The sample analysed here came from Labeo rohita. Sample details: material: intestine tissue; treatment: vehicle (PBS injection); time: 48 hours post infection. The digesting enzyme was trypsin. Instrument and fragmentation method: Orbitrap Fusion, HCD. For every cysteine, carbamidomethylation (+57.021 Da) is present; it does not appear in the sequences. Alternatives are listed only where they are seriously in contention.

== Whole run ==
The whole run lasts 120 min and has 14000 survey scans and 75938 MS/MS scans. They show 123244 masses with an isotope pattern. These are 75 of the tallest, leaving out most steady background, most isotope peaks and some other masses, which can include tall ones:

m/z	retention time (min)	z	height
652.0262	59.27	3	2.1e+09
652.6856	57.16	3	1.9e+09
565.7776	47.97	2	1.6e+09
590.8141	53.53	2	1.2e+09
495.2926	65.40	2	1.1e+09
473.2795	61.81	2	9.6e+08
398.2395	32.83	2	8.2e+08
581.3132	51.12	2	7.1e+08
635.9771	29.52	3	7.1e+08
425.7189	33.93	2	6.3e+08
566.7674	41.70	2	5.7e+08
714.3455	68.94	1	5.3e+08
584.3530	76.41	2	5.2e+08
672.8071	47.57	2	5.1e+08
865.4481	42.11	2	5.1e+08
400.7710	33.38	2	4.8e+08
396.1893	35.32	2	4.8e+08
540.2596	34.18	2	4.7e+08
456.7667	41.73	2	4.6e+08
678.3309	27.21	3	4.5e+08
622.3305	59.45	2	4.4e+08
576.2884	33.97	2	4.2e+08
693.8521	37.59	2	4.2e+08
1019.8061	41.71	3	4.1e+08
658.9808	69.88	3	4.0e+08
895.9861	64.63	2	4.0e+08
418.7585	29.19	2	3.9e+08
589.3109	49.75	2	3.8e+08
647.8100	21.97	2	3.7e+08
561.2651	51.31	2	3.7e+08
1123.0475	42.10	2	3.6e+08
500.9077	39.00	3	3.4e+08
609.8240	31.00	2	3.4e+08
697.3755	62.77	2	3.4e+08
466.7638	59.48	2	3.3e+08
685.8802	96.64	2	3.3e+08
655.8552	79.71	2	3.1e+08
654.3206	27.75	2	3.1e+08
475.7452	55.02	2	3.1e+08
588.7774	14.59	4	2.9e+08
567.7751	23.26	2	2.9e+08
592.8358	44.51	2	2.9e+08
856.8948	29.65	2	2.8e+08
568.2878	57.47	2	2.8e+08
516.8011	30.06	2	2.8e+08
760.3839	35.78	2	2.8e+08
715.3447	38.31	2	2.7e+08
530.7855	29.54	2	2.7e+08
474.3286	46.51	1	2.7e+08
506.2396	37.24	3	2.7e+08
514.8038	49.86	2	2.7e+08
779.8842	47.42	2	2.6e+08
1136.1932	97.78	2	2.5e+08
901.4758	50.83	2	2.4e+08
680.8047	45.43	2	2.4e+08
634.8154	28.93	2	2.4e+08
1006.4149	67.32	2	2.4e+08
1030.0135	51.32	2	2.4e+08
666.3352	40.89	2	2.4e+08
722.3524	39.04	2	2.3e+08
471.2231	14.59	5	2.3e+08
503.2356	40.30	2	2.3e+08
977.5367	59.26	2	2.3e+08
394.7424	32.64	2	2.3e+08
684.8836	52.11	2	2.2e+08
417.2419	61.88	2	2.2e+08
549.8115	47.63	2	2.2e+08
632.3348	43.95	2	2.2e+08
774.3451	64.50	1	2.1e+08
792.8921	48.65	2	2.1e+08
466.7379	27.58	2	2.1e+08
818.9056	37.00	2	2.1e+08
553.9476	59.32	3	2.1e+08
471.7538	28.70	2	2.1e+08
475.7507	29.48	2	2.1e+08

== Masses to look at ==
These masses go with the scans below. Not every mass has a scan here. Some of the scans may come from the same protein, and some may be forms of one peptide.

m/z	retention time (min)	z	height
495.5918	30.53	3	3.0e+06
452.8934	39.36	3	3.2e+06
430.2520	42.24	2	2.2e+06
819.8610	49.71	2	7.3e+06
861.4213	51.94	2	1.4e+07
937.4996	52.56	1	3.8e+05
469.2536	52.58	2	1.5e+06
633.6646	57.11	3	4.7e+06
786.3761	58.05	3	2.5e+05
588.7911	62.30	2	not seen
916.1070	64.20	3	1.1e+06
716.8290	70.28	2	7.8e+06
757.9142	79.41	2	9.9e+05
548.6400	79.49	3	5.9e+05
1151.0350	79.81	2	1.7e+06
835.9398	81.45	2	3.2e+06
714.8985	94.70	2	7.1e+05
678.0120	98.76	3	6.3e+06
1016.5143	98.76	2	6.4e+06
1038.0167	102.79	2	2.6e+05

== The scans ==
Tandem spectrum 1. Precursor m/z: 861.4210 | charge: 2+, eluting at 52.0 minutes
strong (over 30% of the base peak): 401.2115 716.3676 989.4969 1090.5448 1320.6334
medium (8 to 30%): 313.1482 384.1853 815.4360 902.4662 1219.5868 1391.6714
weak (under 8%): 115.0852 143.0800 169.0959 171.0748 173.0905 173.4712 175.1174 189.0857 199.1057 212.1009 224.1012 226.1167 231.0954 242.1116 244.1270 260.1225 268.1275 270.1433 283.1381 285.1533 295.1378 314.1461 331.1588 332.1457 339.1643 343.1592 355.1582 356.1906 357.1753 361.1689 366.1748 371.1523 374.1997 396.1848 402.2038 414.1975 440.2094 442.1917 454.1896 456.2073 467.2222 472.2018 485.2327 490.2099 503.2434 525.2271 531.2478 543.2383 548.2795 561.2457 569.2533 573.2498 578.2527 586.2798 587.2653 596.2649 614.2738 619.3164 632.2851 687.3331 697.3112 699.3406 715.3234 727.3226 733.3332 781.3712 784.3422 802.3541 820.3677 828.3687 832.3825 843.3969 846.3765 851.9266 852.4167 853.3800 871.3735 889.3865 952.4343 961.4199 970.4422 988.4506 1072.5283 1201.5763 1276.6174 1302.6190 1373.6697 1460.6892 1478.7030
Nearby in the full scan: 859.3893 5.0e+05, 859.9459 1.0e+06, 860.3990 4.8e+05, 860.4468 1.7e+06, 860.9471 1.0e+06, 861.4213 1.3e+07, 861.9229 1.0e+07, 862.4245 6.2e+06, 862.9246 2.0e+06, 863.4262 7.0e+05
Marked peaks:
175.1174	y1+
401.2115	y3+
548.2795	y4+
619.3164	y5+
716.3676	y6+
815.4360	y7+
902.4662	y8+
989.4969	y9+
1090.5448	y10+
1219.5868	y11+
1320.6334	y12+
1391.6714	y13+
1478.7030	y14+
143.0800	b2+
244.1270	b3+
331.1588	b4+
503.2434	b6+
632.2851	b7+
733.3332	b8+
820.3677	b9+
531.2478	y4-NH3+
699.3406	y6-NH3+
1072.5283	y10-H2O+
1201.5763	y11-H2O+
1302.6190	y12-H2O+
1373.6697	y13-H2O+
687.3331	y13-H2O++
1460.6892	y14-H2O+
781.3712	y15-H2O++
226.1167	b3-H2O+
313.1482	b4-H2O+
384.1853	b5-H2O+
485.2327	b6-H2O+
614.2738	b7-H2O+
715.3234	b8-H2O+
802.3541	b9-H2O+
889.3865	b10-H2O+
988.4506	b11-H2O+
115.0852	a2+
852.4167	p-H2O++
169.0959	PA internal
171.0748	TS-H2O internal
173.0905	AT internal
189.0857	TS internal
231.0954	TE internal
242.1116	ATS-H2O internal
260.1225	ATS internal
332.1457	TET internal
361.1689	TSAT internal
Matches:
#1 AATSATETSSVPAFPER [99%]
Source protein: TNase-like domain-containing protein (ROHU_026652, A0A498MKL8)

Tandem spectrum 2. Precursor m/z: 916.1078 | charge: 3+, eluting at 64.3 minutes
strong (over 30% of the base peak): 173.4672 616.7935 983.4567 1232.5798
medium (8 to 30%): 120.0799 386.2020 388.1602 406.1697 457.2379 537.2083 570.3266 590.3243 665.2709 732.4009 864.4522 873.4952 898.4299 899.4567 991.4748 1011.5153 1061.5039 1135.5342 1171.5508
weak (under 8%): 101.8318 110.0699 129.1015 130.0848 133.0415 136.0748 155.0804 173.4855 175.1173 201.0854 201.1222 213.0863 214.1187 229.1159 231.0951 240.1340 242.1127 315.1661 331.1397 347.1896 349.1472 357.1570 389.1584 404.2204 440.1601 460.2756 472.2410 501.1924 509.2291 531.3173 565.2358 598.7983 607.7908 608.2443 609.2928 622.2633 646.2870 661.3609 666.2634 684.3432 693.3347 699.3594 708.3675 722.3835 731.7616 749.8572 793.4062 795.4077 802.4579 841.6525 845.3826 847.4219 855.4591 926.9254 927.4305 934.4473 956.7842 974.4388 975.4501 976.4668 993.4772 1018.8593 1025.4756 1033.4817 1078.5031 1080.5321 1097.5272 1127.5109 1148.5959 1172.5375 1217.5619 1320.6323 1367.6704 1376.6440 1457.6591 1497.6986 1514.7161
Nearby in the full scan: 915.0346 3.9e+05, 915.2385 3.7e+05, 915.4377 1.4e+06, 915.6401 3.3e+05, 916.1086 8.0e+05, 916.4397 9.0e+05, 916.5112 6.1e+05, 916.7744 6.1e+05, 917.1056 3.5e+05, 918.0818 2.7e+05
Marked peaks:
175.1173	y1+
404.2204	y3+
590.3243	y5+
661.3609	y6+
732.4009	y7+
847.4219	y8+
934.4473	y9+
991.4748	y10+
1078.5031	y11+
1135.5342	y12+
1232.5798	y13+
616.7935	y13++
472.2410	b5+
609.2928	b6+
722.3835	b7+
793.4062	b8+
864.4522	b9+
1011.5153	b10+
1171.5508	b11+
693.3347	b13++
1514.7161	b14+
974.4388	y10-NH3+
1061.5039	y11-NH3+
607.7908	y13-H2O++
1367.6704	b13-H2O+
684.3432	b13-H2O++
242.1127	PGS internal
315.1661	SVQ internal
386.2020	ASVQ internal
501.1924	PGSGSD internal
110.0699	H immonium
120.0799	F immonium
133.0415	C(cam) immonium
Matches:
#1 LATGEHIAAFCLTEPGSGSDAASVQTR [99%]
Source protein: Complex I assembly factor ACAD9, mitochondrial (ROHU_025381, A0A498MK72)

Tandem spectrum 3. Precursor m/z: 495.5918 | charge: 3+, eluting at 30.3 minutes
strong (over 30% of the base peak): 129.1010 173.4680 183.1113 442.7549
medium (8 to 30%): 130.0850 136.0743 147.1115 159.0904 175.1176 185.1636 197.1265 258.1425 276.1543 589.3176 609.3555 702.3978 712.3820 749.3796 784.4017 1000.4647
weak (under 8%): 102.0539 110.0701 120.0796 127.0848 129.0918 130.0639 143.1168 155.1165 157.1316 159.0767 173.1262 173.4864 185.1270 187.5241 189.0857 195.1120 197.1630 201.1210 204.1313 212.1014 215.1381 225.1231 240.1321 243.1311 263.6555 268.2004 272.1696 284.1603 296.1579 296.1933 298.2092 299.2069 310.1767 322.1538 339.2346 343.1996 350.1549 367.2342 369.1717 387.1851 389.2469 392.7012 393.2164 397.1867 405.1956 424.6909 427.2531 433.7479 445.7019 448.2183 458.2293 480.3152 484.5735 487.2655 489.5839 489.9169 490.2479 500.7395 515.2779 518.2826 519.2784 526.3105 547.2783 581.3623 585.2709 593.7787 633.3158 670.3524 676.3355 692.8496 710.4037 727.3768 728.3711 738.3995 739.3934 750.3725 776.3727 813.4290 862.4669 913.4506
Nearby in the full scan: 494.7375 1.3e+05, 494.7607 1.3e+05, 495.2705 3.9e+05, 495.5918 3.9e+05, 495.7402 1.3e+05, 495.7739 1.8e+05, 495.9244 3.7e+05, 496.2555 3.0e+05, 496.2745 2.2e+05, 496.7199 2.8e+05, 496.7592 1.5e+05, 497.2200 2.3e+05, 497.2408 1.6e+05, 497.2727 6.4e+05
Marked peaks:
175.1176	y1+
389.2469	y3+
526.3105	y4+
263.6555	y4++
670.3524	y6+
727.3768	y7+
784.4017	y8+
392.7012	y8++
913.4506	y9+
1000.4647	y10+
500.7395	y10++
593.7787	y11++
299.2069	b3+
448.2183	y9-H2O++
585.2709	y11-NH3++
489.5839	p-H2O+++
489.9169	p-NH3+++
102.0539	E immonium
110.0701	H immonium
159.0904	W immonium
490.2479	p-NH3+++ isotope
Matches:
#1 KGLWSEGGGSHTIR [90%]
Source protein: TNase-like domain-containing protein (ROHU_026652, A0A498MKL8)

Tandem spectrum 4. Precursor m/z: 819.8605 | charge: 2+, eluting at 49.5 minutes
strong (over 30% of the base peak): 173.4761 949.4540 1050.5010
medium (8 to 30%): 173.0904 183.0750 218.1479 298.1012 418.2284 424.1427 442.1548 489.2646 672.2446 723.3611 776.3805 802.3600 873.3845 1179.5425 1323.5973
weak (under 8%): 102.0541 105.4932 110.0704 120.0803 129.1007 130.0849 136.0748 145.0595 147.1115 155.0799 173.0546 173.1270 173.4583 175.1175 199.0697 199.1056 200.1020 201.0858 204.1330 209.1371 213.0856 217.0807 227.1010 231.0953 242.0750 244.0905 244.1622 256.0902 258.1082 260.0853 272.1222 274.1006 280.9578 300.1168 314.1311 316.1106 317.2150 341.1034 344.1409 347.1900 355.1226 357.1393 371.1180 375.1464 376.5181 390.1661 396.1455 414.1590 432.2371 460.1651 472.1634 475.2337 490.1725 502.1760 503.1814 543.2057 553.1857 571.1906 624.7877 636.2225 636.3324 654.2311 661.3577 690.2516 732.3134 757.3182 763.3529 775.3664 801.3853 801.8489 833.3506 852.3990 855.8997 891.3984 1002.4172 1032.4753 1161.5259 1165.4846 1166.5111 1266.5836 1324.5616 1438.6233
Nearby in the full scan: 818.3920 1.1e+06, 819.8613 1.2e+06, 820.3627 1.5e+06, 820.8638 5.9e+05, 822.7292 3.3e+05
Marked peaks:
147.1115	y1+
218.1479	y2+
347.1900	y3+
418.2284	y4+
489.2646	y5+
636.3324	y6+
723.3611	y7+
852.3990	y8+
949.4540	y9+
475.2337	y9++
1050.5010	y10+
1179.5425	y11+
1266.5836	y12+
1323.5973	y13+
1438.6233	y14+
201.0858	b2+
316.1106	b3+
460.1651	b5+
690.2516	b7+
129.1007	y1-H2O+
130.0849	y1-NH3+
1161.5259	y11-H2O+
624.7877	y12-H2O++
183.0750	b2-H2O+
298.1012	b3-H2O+
355.1226	b4-H2O+
442.1548	b5-H2O+
571.1906	b6-H2O+
672.2446	b7-H2O+
102.0541	a1+
173.0904	a2+
145.0595	GS internal
173.0546	DG internal
199.0697	SE-H2O internal
199.1056	TP internal
213.0856	ET-H2O internal
217.0807	SE internal
227.1010	PE internal
231.0953	ET internal
242.0750	DGS-H2O internal
244.0905	ADG internal
256.0902	GSE-H2O internal
260.0853	DGS internal
272.1222	AAE internal
274.1006	GSE internal
314.1311	PES internal
375.1464	GSET internal
120.0803	F immonium
Matches:
#1 EADGSETPESFAAEAK [99%]
Source protein: TNase-like domain-containing protein (ROHU_026652, A0A498MKL8)

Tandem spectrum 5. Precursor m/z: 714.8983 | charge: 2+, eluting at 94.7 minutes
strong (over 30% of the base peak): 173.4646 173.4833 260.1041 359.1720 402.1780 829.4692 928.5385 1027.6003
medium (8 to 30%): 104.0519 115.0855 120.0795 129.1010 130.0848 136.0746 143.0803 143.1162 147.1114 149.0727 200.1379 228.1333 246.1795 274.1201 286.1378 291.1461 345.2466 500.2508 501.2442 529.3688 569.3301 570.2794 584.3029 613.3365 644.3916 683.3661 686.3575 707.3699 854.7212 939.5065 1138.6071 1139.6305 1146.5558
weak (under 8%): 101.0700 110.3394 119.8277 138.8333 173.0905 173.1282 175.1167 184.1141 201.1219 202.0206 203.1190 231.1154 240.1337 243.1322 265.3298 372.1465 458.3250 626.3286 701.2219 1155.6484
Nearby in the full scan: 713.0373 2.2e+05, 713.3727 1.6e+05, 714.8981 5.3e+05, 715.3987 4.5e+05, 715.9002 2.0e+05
Marked peaks:
147.1114	y1+
246.1795	y2+
345.2466	y3+
458.3250	y4+
529.3688	y5+
644.3916	y6+
829.4692	y8+
928.5385	y9+
1027.6003	y10+
143.0803	b1+
274.1201	b2+
402.1780	b3+
501.2442	b4+
129.1010	y1-H2O+
130.0848	y1-NH3+
569.3301	y11-H2O++
115.0855	a1+
200.1379	QV-CO internal
228.1333	QV internal
260.1041	MQ internal
359.1720	MQV internal
372.1465	NADA internal
101.0700	Q immonium
104.0519	M immonium
Matches:
#1 [Carbamyl]-VMQVVNADAIVVK [90%]
Source protein: TNase-like domain-containing protein (ROHU_026652, A0A498MKL8)

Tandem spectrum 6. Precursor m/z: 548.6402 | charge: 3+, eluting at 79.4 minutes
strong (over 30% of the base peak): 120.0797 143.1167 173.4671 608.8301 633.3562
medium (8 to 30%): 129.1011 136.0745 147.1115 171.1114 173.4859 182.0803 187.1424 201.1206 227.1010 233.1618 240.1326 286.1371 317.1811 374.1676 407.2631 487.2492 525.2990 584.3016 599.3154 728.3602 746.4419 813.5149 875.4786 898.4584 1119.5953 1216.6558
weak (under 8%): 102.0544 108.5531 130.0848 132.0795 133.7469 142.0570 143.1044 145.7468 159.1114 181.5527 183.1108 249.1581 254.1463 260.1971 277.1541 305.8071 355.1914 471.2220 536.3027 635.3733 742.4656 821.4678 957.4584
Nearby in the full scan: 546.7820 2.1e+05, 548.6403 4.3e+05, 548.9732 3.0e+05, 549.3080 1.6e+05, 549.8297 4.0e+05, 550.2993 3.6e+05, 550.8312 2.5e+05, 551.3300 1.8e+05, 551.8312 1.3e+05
Marked peaks:
147.1115	y1+
260.1971	y2+
407.2631	y3+
536.3027	y4+
633.3562	y5+
317.1811	y5++
746.4419	y6+
875.4786	y7+
1119.5953	y9+
1216.6558	y10+
608.8301	y10++
171.1114	b2+
525.2990	b5+
898.4584	b8+
129.1011	y1-H2O+
130.0848	y1-NH3+
254.1463	b5-H2O++
143.1167	a2+
227.1010	PE internal
374.1676	PFE internal
471.2220	PPFE internal
487.2492	PFEL internal
584.3016	PPFEL internal
102.0544	E immonium
120.0797	F immonium
Matches:
#1 GIEKPPFELPEFIK [99%]
Source protein: Splicing factor 3B subunit 2 (H4Q32_002033, A0ABQ8MJG8)

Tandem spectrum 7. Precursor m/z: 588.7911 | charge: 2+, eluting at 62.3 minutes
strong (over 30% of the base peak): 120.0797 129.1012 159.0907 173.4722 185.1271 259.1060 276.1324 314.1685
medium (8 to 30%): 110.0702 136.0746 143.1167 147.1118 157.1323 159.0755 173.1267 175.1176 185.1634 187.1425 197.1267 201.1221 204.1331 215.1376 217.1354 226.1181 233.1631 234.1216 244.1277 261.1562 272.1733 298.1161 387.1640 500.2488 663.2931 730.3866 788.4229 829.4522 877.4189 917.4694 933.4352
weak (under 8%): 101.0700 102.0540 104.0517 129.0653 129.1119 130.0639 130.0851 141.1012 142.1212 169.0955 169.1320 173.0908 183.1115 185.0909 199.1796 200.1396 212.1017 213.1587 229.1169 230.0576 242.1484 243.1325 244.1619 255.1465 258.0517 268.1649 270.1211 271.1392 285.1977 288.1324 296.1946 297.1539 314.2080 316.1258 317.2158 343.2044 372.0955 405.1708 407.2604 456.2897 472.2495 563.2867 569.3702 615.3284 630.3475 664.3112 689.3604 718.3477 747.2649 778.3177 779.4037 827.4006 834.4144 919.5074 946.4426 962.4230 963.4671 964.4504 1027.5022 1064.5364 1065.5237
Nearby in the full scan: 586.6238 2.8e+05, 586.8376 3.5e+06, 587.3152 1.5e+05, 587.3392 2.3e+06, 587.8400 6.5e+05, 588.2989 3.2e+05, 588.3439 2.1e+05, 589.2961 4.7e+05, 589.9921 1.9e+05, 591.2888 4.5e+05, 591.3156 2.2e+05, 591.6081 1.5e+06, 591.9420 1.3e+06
Marked peaks: no assignments
Matches: no peptide assigned

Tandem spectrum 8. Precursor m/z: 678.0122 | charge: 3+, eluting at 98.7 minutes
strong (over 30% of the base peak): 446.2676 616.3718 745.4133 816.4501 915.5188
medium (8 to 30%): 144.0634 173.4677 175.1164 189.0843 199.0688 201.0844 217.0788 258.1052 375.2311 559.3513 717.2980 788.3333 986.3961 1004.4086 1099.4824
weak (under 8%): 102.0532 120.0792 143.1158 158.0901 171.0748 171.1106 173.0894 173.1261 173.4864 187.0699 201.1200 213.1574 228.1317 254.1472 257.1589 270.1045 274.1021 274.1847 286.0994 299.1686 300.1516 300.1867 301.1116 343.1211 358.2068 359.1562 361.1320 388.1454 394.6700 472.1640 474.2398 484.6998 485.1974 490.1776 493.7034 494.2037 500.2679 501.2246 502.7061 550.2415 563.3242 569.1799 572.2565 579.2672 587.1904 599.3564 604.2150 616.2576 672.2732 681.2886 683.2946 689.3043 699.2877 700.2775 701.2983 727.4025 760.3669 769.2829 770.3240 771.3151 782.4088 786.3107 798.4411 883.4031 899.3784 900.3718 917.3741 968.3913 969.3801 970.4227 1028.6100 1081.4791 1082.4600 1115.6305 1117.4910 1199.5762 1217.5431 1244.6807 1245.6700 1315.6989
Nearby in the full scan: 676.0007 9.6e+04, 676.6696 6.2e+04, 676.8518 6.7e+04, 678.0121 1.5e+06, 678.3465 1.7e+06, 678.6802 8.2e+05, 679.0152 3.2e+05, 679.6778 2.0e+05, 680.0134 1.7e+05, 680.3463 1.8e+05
Marked peaks:
175.1164	y1+
274.1847	y2+
375.2311	y3+
446.2676	y4+
559.3513	y5+
616.3718	y6+
745.4133	y7+
816.4501	y8+
915.5188	y9+
1115.6305	y11+
1244.6807	y12+
1315.6989	y13+
217.0788	b2+
361.1320	b4+
490.1776	b5+
604.2150	b6+
717.2980	b7+
788.3333	b8+
917.3741	b9+
1004.4086	b10+
1117.4910	b11+
158.0901	y1-NH3+
257.1589	y2-NH3+
358.2068	y3-NH3+
727.4025	y7-H2O+
798.4411	y8-H2O+
199.0688	b2-H2O+
286.0994	b3-H2O+
343.1211	b4-H2O+
472.1640	b5-H2O+
587.1904	b6-NH3+
699.2877	b7-H2O+
700.2775	b7-NH3+
770.3240	b8-H2O+
771.3151	b8-NH3+
986.3961	b10-H2O+
1099.4824	b11-H2O+
189.0843	a2+
689.3043	a7+
143.1158	VA-CO internal
171.1106	VA internal
173.0894	AT internal
173.1261	SL-CO internal
187.0699	GE internal
201.0844	AE internal
201.1200	SL internal
213.1574	LV internal
228.1317	NI internal
258.1052	AEG internal
274.1021	SGE internal
299.1686	NIA internal
300.1516	VAE internal
300.1867	SLV internal
301.1116	GEN internal
388.1454	SGEN internal
102.0532	E immonium
Matches:
#1 DTSGENIAESLVAEGLATVR [99%]
Source protein: TNase-like domain-containing protein (ROHU_026652, A0A498MKL8)

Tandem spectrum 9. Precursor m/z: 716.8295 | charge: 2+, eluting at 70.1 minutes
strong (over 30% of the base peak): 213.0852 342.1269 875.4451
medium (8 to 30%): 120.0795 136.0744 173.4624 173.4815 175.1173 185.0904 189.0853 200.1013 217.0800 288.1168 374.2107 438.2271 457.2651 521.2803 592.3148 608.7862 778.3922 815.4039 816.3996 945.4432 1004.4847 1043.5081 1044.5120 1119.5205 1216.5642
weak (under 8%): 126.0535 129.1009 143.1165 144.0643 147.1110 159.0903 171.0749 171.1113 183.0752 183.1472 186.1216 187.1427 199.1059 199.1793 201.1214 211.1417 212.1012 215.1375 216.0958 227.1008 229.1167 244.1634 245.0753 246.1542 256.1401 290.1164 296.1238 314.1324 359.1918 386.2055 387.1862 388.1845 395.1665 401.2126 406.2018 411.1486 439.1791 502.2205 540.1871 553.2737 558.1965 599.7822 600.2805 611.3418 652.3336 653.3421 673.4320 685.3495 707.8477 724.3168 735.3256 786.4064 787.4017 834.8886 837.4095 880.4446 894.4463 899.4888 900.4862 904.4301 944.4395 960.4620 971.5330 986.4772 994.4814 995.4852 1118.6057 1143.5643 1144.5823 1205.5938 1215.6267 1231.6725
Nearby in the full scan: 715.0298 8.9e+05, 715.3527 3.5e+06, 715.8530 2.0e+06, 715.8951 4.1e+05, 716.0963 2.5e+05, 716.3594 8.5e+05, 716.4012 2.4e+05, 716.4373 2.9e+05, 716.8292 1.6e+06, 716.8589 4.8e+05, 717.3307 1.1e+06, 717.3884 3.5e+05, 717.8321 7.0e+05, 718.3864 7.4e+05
Marked peaks:
175.1173	y1+
246.1542	y2+
374.2107	y3+
521.2803	y4+
592.3148	y5+
778.3922	y6+
875.4451	y7+
438.2271	y7++
1004.4847	y8+
1119.5205	y9+
1216.5642	y10+
608.7862	y10++
217.0800	b2+
314.1324	b3+
558.1965	b5+
986.4772	y8-H2O+
599.7822	y10-H2O++
296.1238	b3-H2O+
411.1486	b4-H2O+
540.1871	b5-H2O+
189.0853	a2+
171.1113	TP-CO internal
185.0904	PD-CO internal
199.1059	TP internal
200.1013	QA internal
213.0852	PD internal
227.1008	EP internal
245.0753	DE internal
342.1269	PDE internal
439.1791	PDEP internal
120.0795	F immonium
159.0903	W immonium
600.2805	y10-H2O++ isotope
Matches:
#1 DTPDEPWAFQAR [99%]
Source protein: TNase-like domain-containing protein (ROHU_026652, A0A498MKL8)
Another precursor seems to contribute: SEAVVEYVFSGSR (2+, m/z 715.35): b3+ 288.1168, b4+ 387.1862, y4+ 406.2018, y6+ 652.3336, y8+ 944.4395, y9+ 1043.5081

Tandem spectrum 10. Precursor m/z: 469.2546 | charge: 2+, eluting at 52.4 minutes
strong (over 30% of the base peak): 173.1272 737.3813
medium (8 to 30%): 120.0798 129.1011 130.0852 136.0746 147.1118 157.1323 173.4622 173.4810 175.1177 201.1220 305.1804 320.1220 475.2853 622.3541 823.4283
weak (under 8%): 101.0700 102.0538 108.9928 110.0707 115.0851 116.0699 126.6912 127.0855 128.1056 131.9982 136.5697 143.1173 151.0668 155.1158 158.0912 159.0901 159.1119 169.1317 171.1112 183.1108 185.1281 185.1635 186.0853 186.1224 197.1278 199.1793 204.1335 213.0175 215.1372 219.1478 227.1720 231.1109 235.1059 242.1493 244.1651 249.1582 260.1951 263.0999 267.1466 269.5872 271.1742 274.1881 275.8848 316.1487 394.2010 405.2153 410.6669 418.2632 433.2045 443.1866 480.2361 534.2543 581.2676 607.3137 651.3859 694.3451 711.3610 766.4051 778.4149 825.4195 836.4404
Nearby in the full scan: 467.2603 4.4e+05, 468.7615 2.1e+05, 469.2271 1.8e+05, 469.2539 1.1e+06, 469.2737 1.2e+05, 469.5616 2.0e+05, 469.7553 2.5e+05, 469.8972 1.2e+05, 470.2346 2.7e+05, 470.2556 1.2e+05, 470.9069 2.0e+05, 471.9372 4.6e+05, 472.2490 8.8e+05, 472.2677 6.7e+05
Marked peaks:
147.1118	y1+
204.1335	y2+
305.1804	y3+
418.2632	y4+
475.2853	y5+
622.3541	y6+
737.3813	y7+
836.4404	y8+
201.1220	b2+
316.1487	b3+
129.1011	y1-H2O+
130.0852	y1-NH3+
186.1224	y2-H2O+
183.1108	b2-H2O+
173.1272	a2+
143.1173	GL-CO internal
171.1112	GL internal
197.1278	LT-H2O internal
215.1372	LT internal
235.1059	DF-CO internal
263.0999	DF internal
320.1220	DFG internal
433.2045	DFGL internal
120.0798	F immonium
Matches:
#1 TVDFGLTGK [99%]
Source protein: Complex I assembly factor ACAD9, mitochondrial (ROHU_025381, A0A498MK72)

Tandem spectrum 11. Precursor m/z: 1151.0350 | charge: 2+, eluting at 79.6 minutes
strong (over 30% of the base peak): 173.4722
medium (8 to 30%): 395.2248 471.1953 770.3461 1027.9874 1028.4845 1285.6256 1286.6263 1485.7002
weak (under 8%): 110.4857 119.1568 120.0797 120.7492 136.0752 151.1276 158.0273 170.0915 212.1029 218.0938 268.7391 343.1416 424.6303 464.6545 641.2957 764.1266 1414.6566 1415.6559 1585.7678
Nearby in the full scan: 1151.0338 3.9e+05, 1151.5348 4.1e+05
Marked peaks:
395.2248	y3+
1285.6256	y11+
1414.6566	y12+
1485.7002	y13+
1027.9874	y19++
343.1416	b3+
218.0938	a2+
212.1029	PGG internal
471.1953	PGGMQ internal
120.0797	F immonium
136.0752	Y immonium
1028.4845	y19++ isotope
1286.6263	y11+ isotope
1415.6559	y12+ isotope
Matches:
#1 NMPGGMQVAEPYSEEATIFTK with an M+1 precursor [90%]
Source protein: TNase-like domain-containing protein (ROHU_026652, A0A498MKL8)

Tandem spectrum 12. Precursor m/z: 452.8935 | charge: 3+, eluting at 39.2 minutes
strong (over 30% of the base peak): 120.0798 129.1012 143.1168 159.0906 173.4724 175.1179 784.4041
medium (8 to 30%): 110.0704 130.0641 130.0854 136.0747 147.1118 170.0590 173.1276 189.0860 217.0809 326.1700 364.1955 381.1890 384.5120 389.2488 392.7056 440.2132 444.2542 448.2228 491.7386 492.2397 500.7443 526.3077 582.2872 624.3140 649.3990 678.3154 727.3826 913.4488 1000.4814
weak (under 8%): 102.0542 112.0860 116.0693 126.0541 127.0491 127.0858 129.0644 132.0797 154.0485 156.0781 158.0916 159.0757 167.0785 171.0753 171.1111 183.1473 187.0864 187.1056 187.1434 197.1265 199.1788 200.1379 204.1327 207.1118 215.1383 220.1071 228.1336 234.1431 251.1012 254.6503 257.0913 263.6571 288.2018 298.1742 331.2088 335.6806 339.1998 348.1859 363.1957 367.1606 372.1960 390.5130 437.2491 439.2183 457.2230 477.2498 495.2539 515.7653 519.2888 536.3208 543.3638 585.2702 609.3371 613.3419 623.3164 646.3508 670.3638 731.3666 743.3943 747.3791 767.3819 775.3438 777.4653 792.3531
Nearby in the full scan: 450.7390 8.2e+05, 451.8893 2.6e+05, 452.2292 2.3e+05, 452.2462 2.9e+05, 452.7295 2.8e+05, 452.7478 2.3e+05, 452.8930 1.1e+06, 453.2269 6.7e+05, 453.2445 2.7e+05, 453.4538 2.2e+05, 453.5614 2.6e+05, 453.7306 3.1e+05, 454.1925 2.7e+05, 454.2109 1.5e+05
Compared with scan 3, the neutral mass is about 128.09 Da lighter. Shared peaks include that scan's y4++, y6+, y7+, y8+, y8++, y9+, y10+ and y10++. Moved by the same mass: that scan's b3+ to 171.1111 (b2+ here).
Marked peaks:
175.1179	y1+
288.2018	y2+
389.2488	y3+
526.3077	y4+
263.6571	y4++
613.3419	y5+
670.3638	y6+
335.6806	y6++
727.3826	y7+
364.1955	y7++
784.4041	y8+
392.7056	y8++
913.4488	y9+
457.2230	y9++
1000.4814	y10+
500.7443	y10++
171.1111	b2+
158.0916	y1-NH3+
254.6503	y4-H2O++
298.1742	y5-H2O++
767.3819	y8-NH3+
448.2228	y9-H2O++
491.7386	y10-H2O++
585.2702	y11-NH3++
143.1168	a2+
187.1434	TI-CO internal
189.0860	SE-CO internal
197.1265	TI-H2O internal
215.1383	TI internal
217.0809	SE internal
102.0542	E immonium
110.0704	H immonium
112.0860	R-NH3 immonium
159.0906	W immonium
492.2397	y10-H2O++ isotope
Matches:
#1 GLWSEGGGSHTIR [99%]
Source protein: TNase-like domain-containing protein (ROHU_026652, A0A498MKL8)

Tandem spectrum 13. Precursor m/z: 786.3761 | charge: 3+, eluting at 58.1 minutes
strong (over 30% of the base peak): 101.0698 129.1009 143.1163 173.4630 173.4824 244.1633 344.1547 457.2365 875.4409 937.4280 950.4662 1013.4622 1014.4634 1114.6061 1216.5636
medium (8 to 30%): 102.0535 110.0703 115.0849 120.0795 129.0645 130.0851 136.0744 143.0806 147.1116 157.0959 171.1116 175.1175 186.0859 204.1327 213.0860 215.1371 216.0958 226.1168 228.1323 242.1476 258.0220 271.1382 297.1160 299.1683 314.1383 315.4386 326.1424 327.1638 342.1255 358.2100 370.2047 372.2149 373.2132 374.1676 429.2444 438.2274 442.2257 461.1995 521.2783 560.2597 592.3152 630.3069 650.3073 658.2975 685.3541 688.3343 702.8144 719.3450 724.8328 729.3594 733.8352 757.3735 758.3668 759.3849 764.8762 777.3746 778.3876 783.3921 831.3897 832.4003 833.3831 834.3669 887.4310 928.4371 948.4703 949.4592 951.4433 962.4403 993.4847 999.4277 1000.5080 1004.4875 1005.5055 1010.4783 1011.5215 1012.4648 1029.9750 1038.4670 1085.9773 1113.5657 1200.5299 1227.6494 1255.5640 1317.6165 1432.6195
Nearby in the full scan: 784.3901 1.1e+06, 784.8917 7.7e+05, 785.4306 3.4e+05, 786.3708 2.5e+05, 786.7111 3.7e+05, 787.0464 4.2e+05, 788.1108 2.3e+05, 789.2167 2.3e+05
Relative to scan 9, this peptide measures about 924.46 Da heavier. Recurring here: scan 9's y1+, y4+, y5+, y6+, y7+, y7++, y8+ and y10+.
Marked peaks:
175.1175	y1+
521.2783	y4+
592.3152	y5+
778.3876	y6+
875.4409	y7+
438.2274	y7++
1004.4875	y8+
560.2597	y9++
1216.5636	y10+
1317.6165	y11+
831.3897	y14++
937.4280	y16++
1029.9750	y18++
171.1116	b2+
299.1683	b3+
650.3073	y11-H2O++
928.4371	y16-H2O++
143.1163	a2+
342.1255	PDE internal
442.2257	PDTK internal
658.2975	PDTKDT internal
101.0698	Q immonium
102.0535	E immonium
120.0795	F immonium
Matches:
#1 AVQGQPDTKDTPDEPWAFQAR [99%]
Source protein: TNase-like domain-containing protein (ROHU_026652, A0A498MKL8)

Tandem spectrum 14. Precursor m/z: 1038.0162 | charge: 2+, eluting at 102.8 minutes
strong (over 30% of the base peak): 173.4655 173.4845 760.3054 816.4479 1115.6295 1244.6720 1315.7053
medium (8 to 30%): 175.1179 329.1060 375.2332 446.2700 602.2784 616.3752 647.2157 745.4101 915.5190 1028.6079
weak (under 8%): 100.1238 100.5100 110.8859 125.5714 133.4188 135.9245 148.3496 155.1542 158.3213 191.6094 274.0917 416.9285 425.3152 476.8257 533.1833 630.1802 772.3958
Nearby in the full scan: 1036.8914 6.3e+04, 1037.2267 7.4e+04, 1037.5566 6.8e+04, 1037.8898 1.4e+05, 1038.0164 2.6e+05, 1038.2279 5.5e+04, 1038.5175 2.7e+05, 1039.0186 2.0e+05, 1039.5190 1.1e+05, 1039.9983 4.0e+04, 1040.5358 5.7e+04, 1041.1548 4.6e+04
Relative to scan 8, the neutral mass is about 43.00 Da heavier. The peaks in common include that scan's y4+, y6+, y7+, y8+, y9+, y11+, y12+ and y13+. Moved by the same mass: that scan's b5+ to 533.1833, b6+ to 647.2157, b7+ to 760.3054.
Marked peaks:
175.1179	y1+
375.2332	y3+
446.2700	y4+
616.3752	y6+
745.4101	y7+
816.4479	y8+
915.5190	y9+
1028.6079	y10+
1115.6295	y11+
1244.6720	y12+
1315.7053	y13+
533.1833	b5+
647.2157	b6+
760.3054	b7+
329.1060	b3-H2O+
Matches:
#1 [Carbamyl]-DTSGENIAESLVAEGLATVR [85%]
#2 none of these [15%]
Source protein: TNase-like domain-containing protein (ROHU_026652, A0A498MKL8)

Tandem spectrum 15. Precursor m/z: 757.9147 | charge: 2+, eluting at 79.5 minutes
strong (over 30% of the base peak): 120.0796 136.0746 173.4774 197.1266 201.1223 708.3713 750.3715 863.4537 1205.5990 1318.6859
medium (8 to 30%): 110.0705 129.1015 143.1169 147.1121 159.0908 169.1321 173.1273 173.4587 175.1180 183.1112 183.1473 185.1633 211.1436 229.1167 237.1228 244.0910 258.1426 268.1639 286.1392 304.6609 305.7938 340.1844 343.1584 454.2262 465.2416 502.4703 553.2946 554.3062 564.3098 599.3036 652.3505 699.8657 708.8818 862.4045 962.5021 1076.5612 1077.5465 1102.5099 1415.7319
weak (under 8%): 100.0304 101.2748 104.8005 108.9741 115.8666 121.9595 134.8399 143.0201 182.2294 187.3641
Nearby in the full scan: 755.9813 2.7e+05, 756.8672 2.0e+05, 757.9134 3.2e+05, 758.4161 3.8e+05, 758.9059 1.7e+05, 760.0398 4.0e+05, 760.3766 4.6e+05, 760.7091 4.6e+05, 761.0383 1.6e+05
Marked peaks:
147.1121	y1+
465.2416	y5+
564.3098	y6+
750.3715	y8+
863.4537	y9+
1076.5612	y11+
1205.5990	y12+
1318.6859	y13+
1415.7319	y14+
708.3713	y14++
197.1266	b2+
553.2946	b5+
129.1015	y1-H2O+
699.8657	y14-NH3++
169.1321	a2+
183.1473	PI-CO internal
201.1223	EV-CO internal
211.1436	PI internal
229.1167	EV internal
244.0910	EN internal
286.1392	GEV internal
340.1844	PIE internal
343.1584	ENV internal
454.2262	PIEN internal
120.0796	F immonium
Matches:
#1 VPIENVIGEVGGGFK [99%]
Source protein: Complex I assembly factor ACAD9, mitochondrial (ROHU_025381, A0A498MK72)

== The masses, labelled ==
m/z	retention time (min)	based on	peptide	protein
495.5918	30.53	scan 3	KGLWSEGGGSHTIR	TNase-like domain-containing protein (A0A498MKL8)
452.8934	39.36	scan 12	GLWSEGGGSHTIR	TNase-like domain-containing protein (A0A498MKL8)
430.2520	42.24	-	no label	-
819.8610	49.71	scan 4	EADGSETPESFAAEAK	TNase-like domain-containing protein (A0A498MKL8)
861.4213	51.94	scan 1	AATSATETSSVPAFPER	TNase-like domain-containing protein (A0A498MKL8)
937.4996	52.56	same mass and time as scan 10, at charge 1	TVDFGLTGK	Complex I assembly factor ACAD9, mitochondrial (A0A498MK72)
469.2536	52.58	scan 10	TVDFGLTGK	Complex I assembly factor ACAD9, mitochondrial (A0A498MK72)
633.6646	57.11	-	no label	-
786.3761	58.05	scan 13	AVQGQPDTKDTPDEPWAFQAR	TNase-like domain-containing protein (A0A498MKL8)
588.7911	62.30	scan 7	no label	-
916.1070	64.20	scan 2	LATGEHIAAFCLTEPGSGSDAASVQTR	Complex I assembly factor ACAD9, mitochondrial (A0A498MK72)
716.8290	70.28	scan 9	DTPDEPWAFQAR	TNase-like domain-containing protein (A0A498MKL8)
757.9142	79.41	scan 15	VPIENVIGEVGGGFK	Complex I assembly factor ACAD9, mitochondrial (A0A498MK72)
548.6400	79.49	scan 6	GIEKPPFELPEFIK	Splicing factor 3B subunit 2 (A0ABQ8MJG8)
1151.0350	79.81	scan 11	NMPGGMQVAEPYSEEATIFTK with an M+1 precursor	TNase-like domain-containing protein (A0A498MKL8)
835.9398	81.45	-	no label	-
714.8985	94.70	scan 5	[Carbamyl]-VMQVVNADAIVVK	TNase-like domain-containing protein (A0A498MKL8)
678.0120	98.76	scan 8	DTSGENIAESLVAEGLATVR	TNase-like domain-containing protein (A0A498MKL8)
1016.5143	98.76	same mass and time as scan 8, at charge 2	DTSGENIAESLVAEGLATVR	TNase-like domain-containing protein (A0A498MKL8)
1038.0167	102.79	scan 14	[Carbamyl]-DTSGENIAESLVAEGLATVR	TNase-like domain-containing protein (A0A498MKL8)

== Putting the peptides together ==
- Scans 1, 3, 4, 5, 8, 9, 11, 12, 13 and 14: 9 peptides of TNase-like domain-containing protein (ROHU_026652, A0A498MKL8). These scans cover residues 41-61, 108-127, 153-166, 226-241, 339-351, 417-433 and 561-581 of its 662 residues.
- Scans 2, 10 and 15: 3 peptides of Complex I assembly factor ACAD9, mitochondrial (ROHU_025381, A0A498MK72). These scans cover residues 100-126, 211-225 and 409-417 of its 552 residues.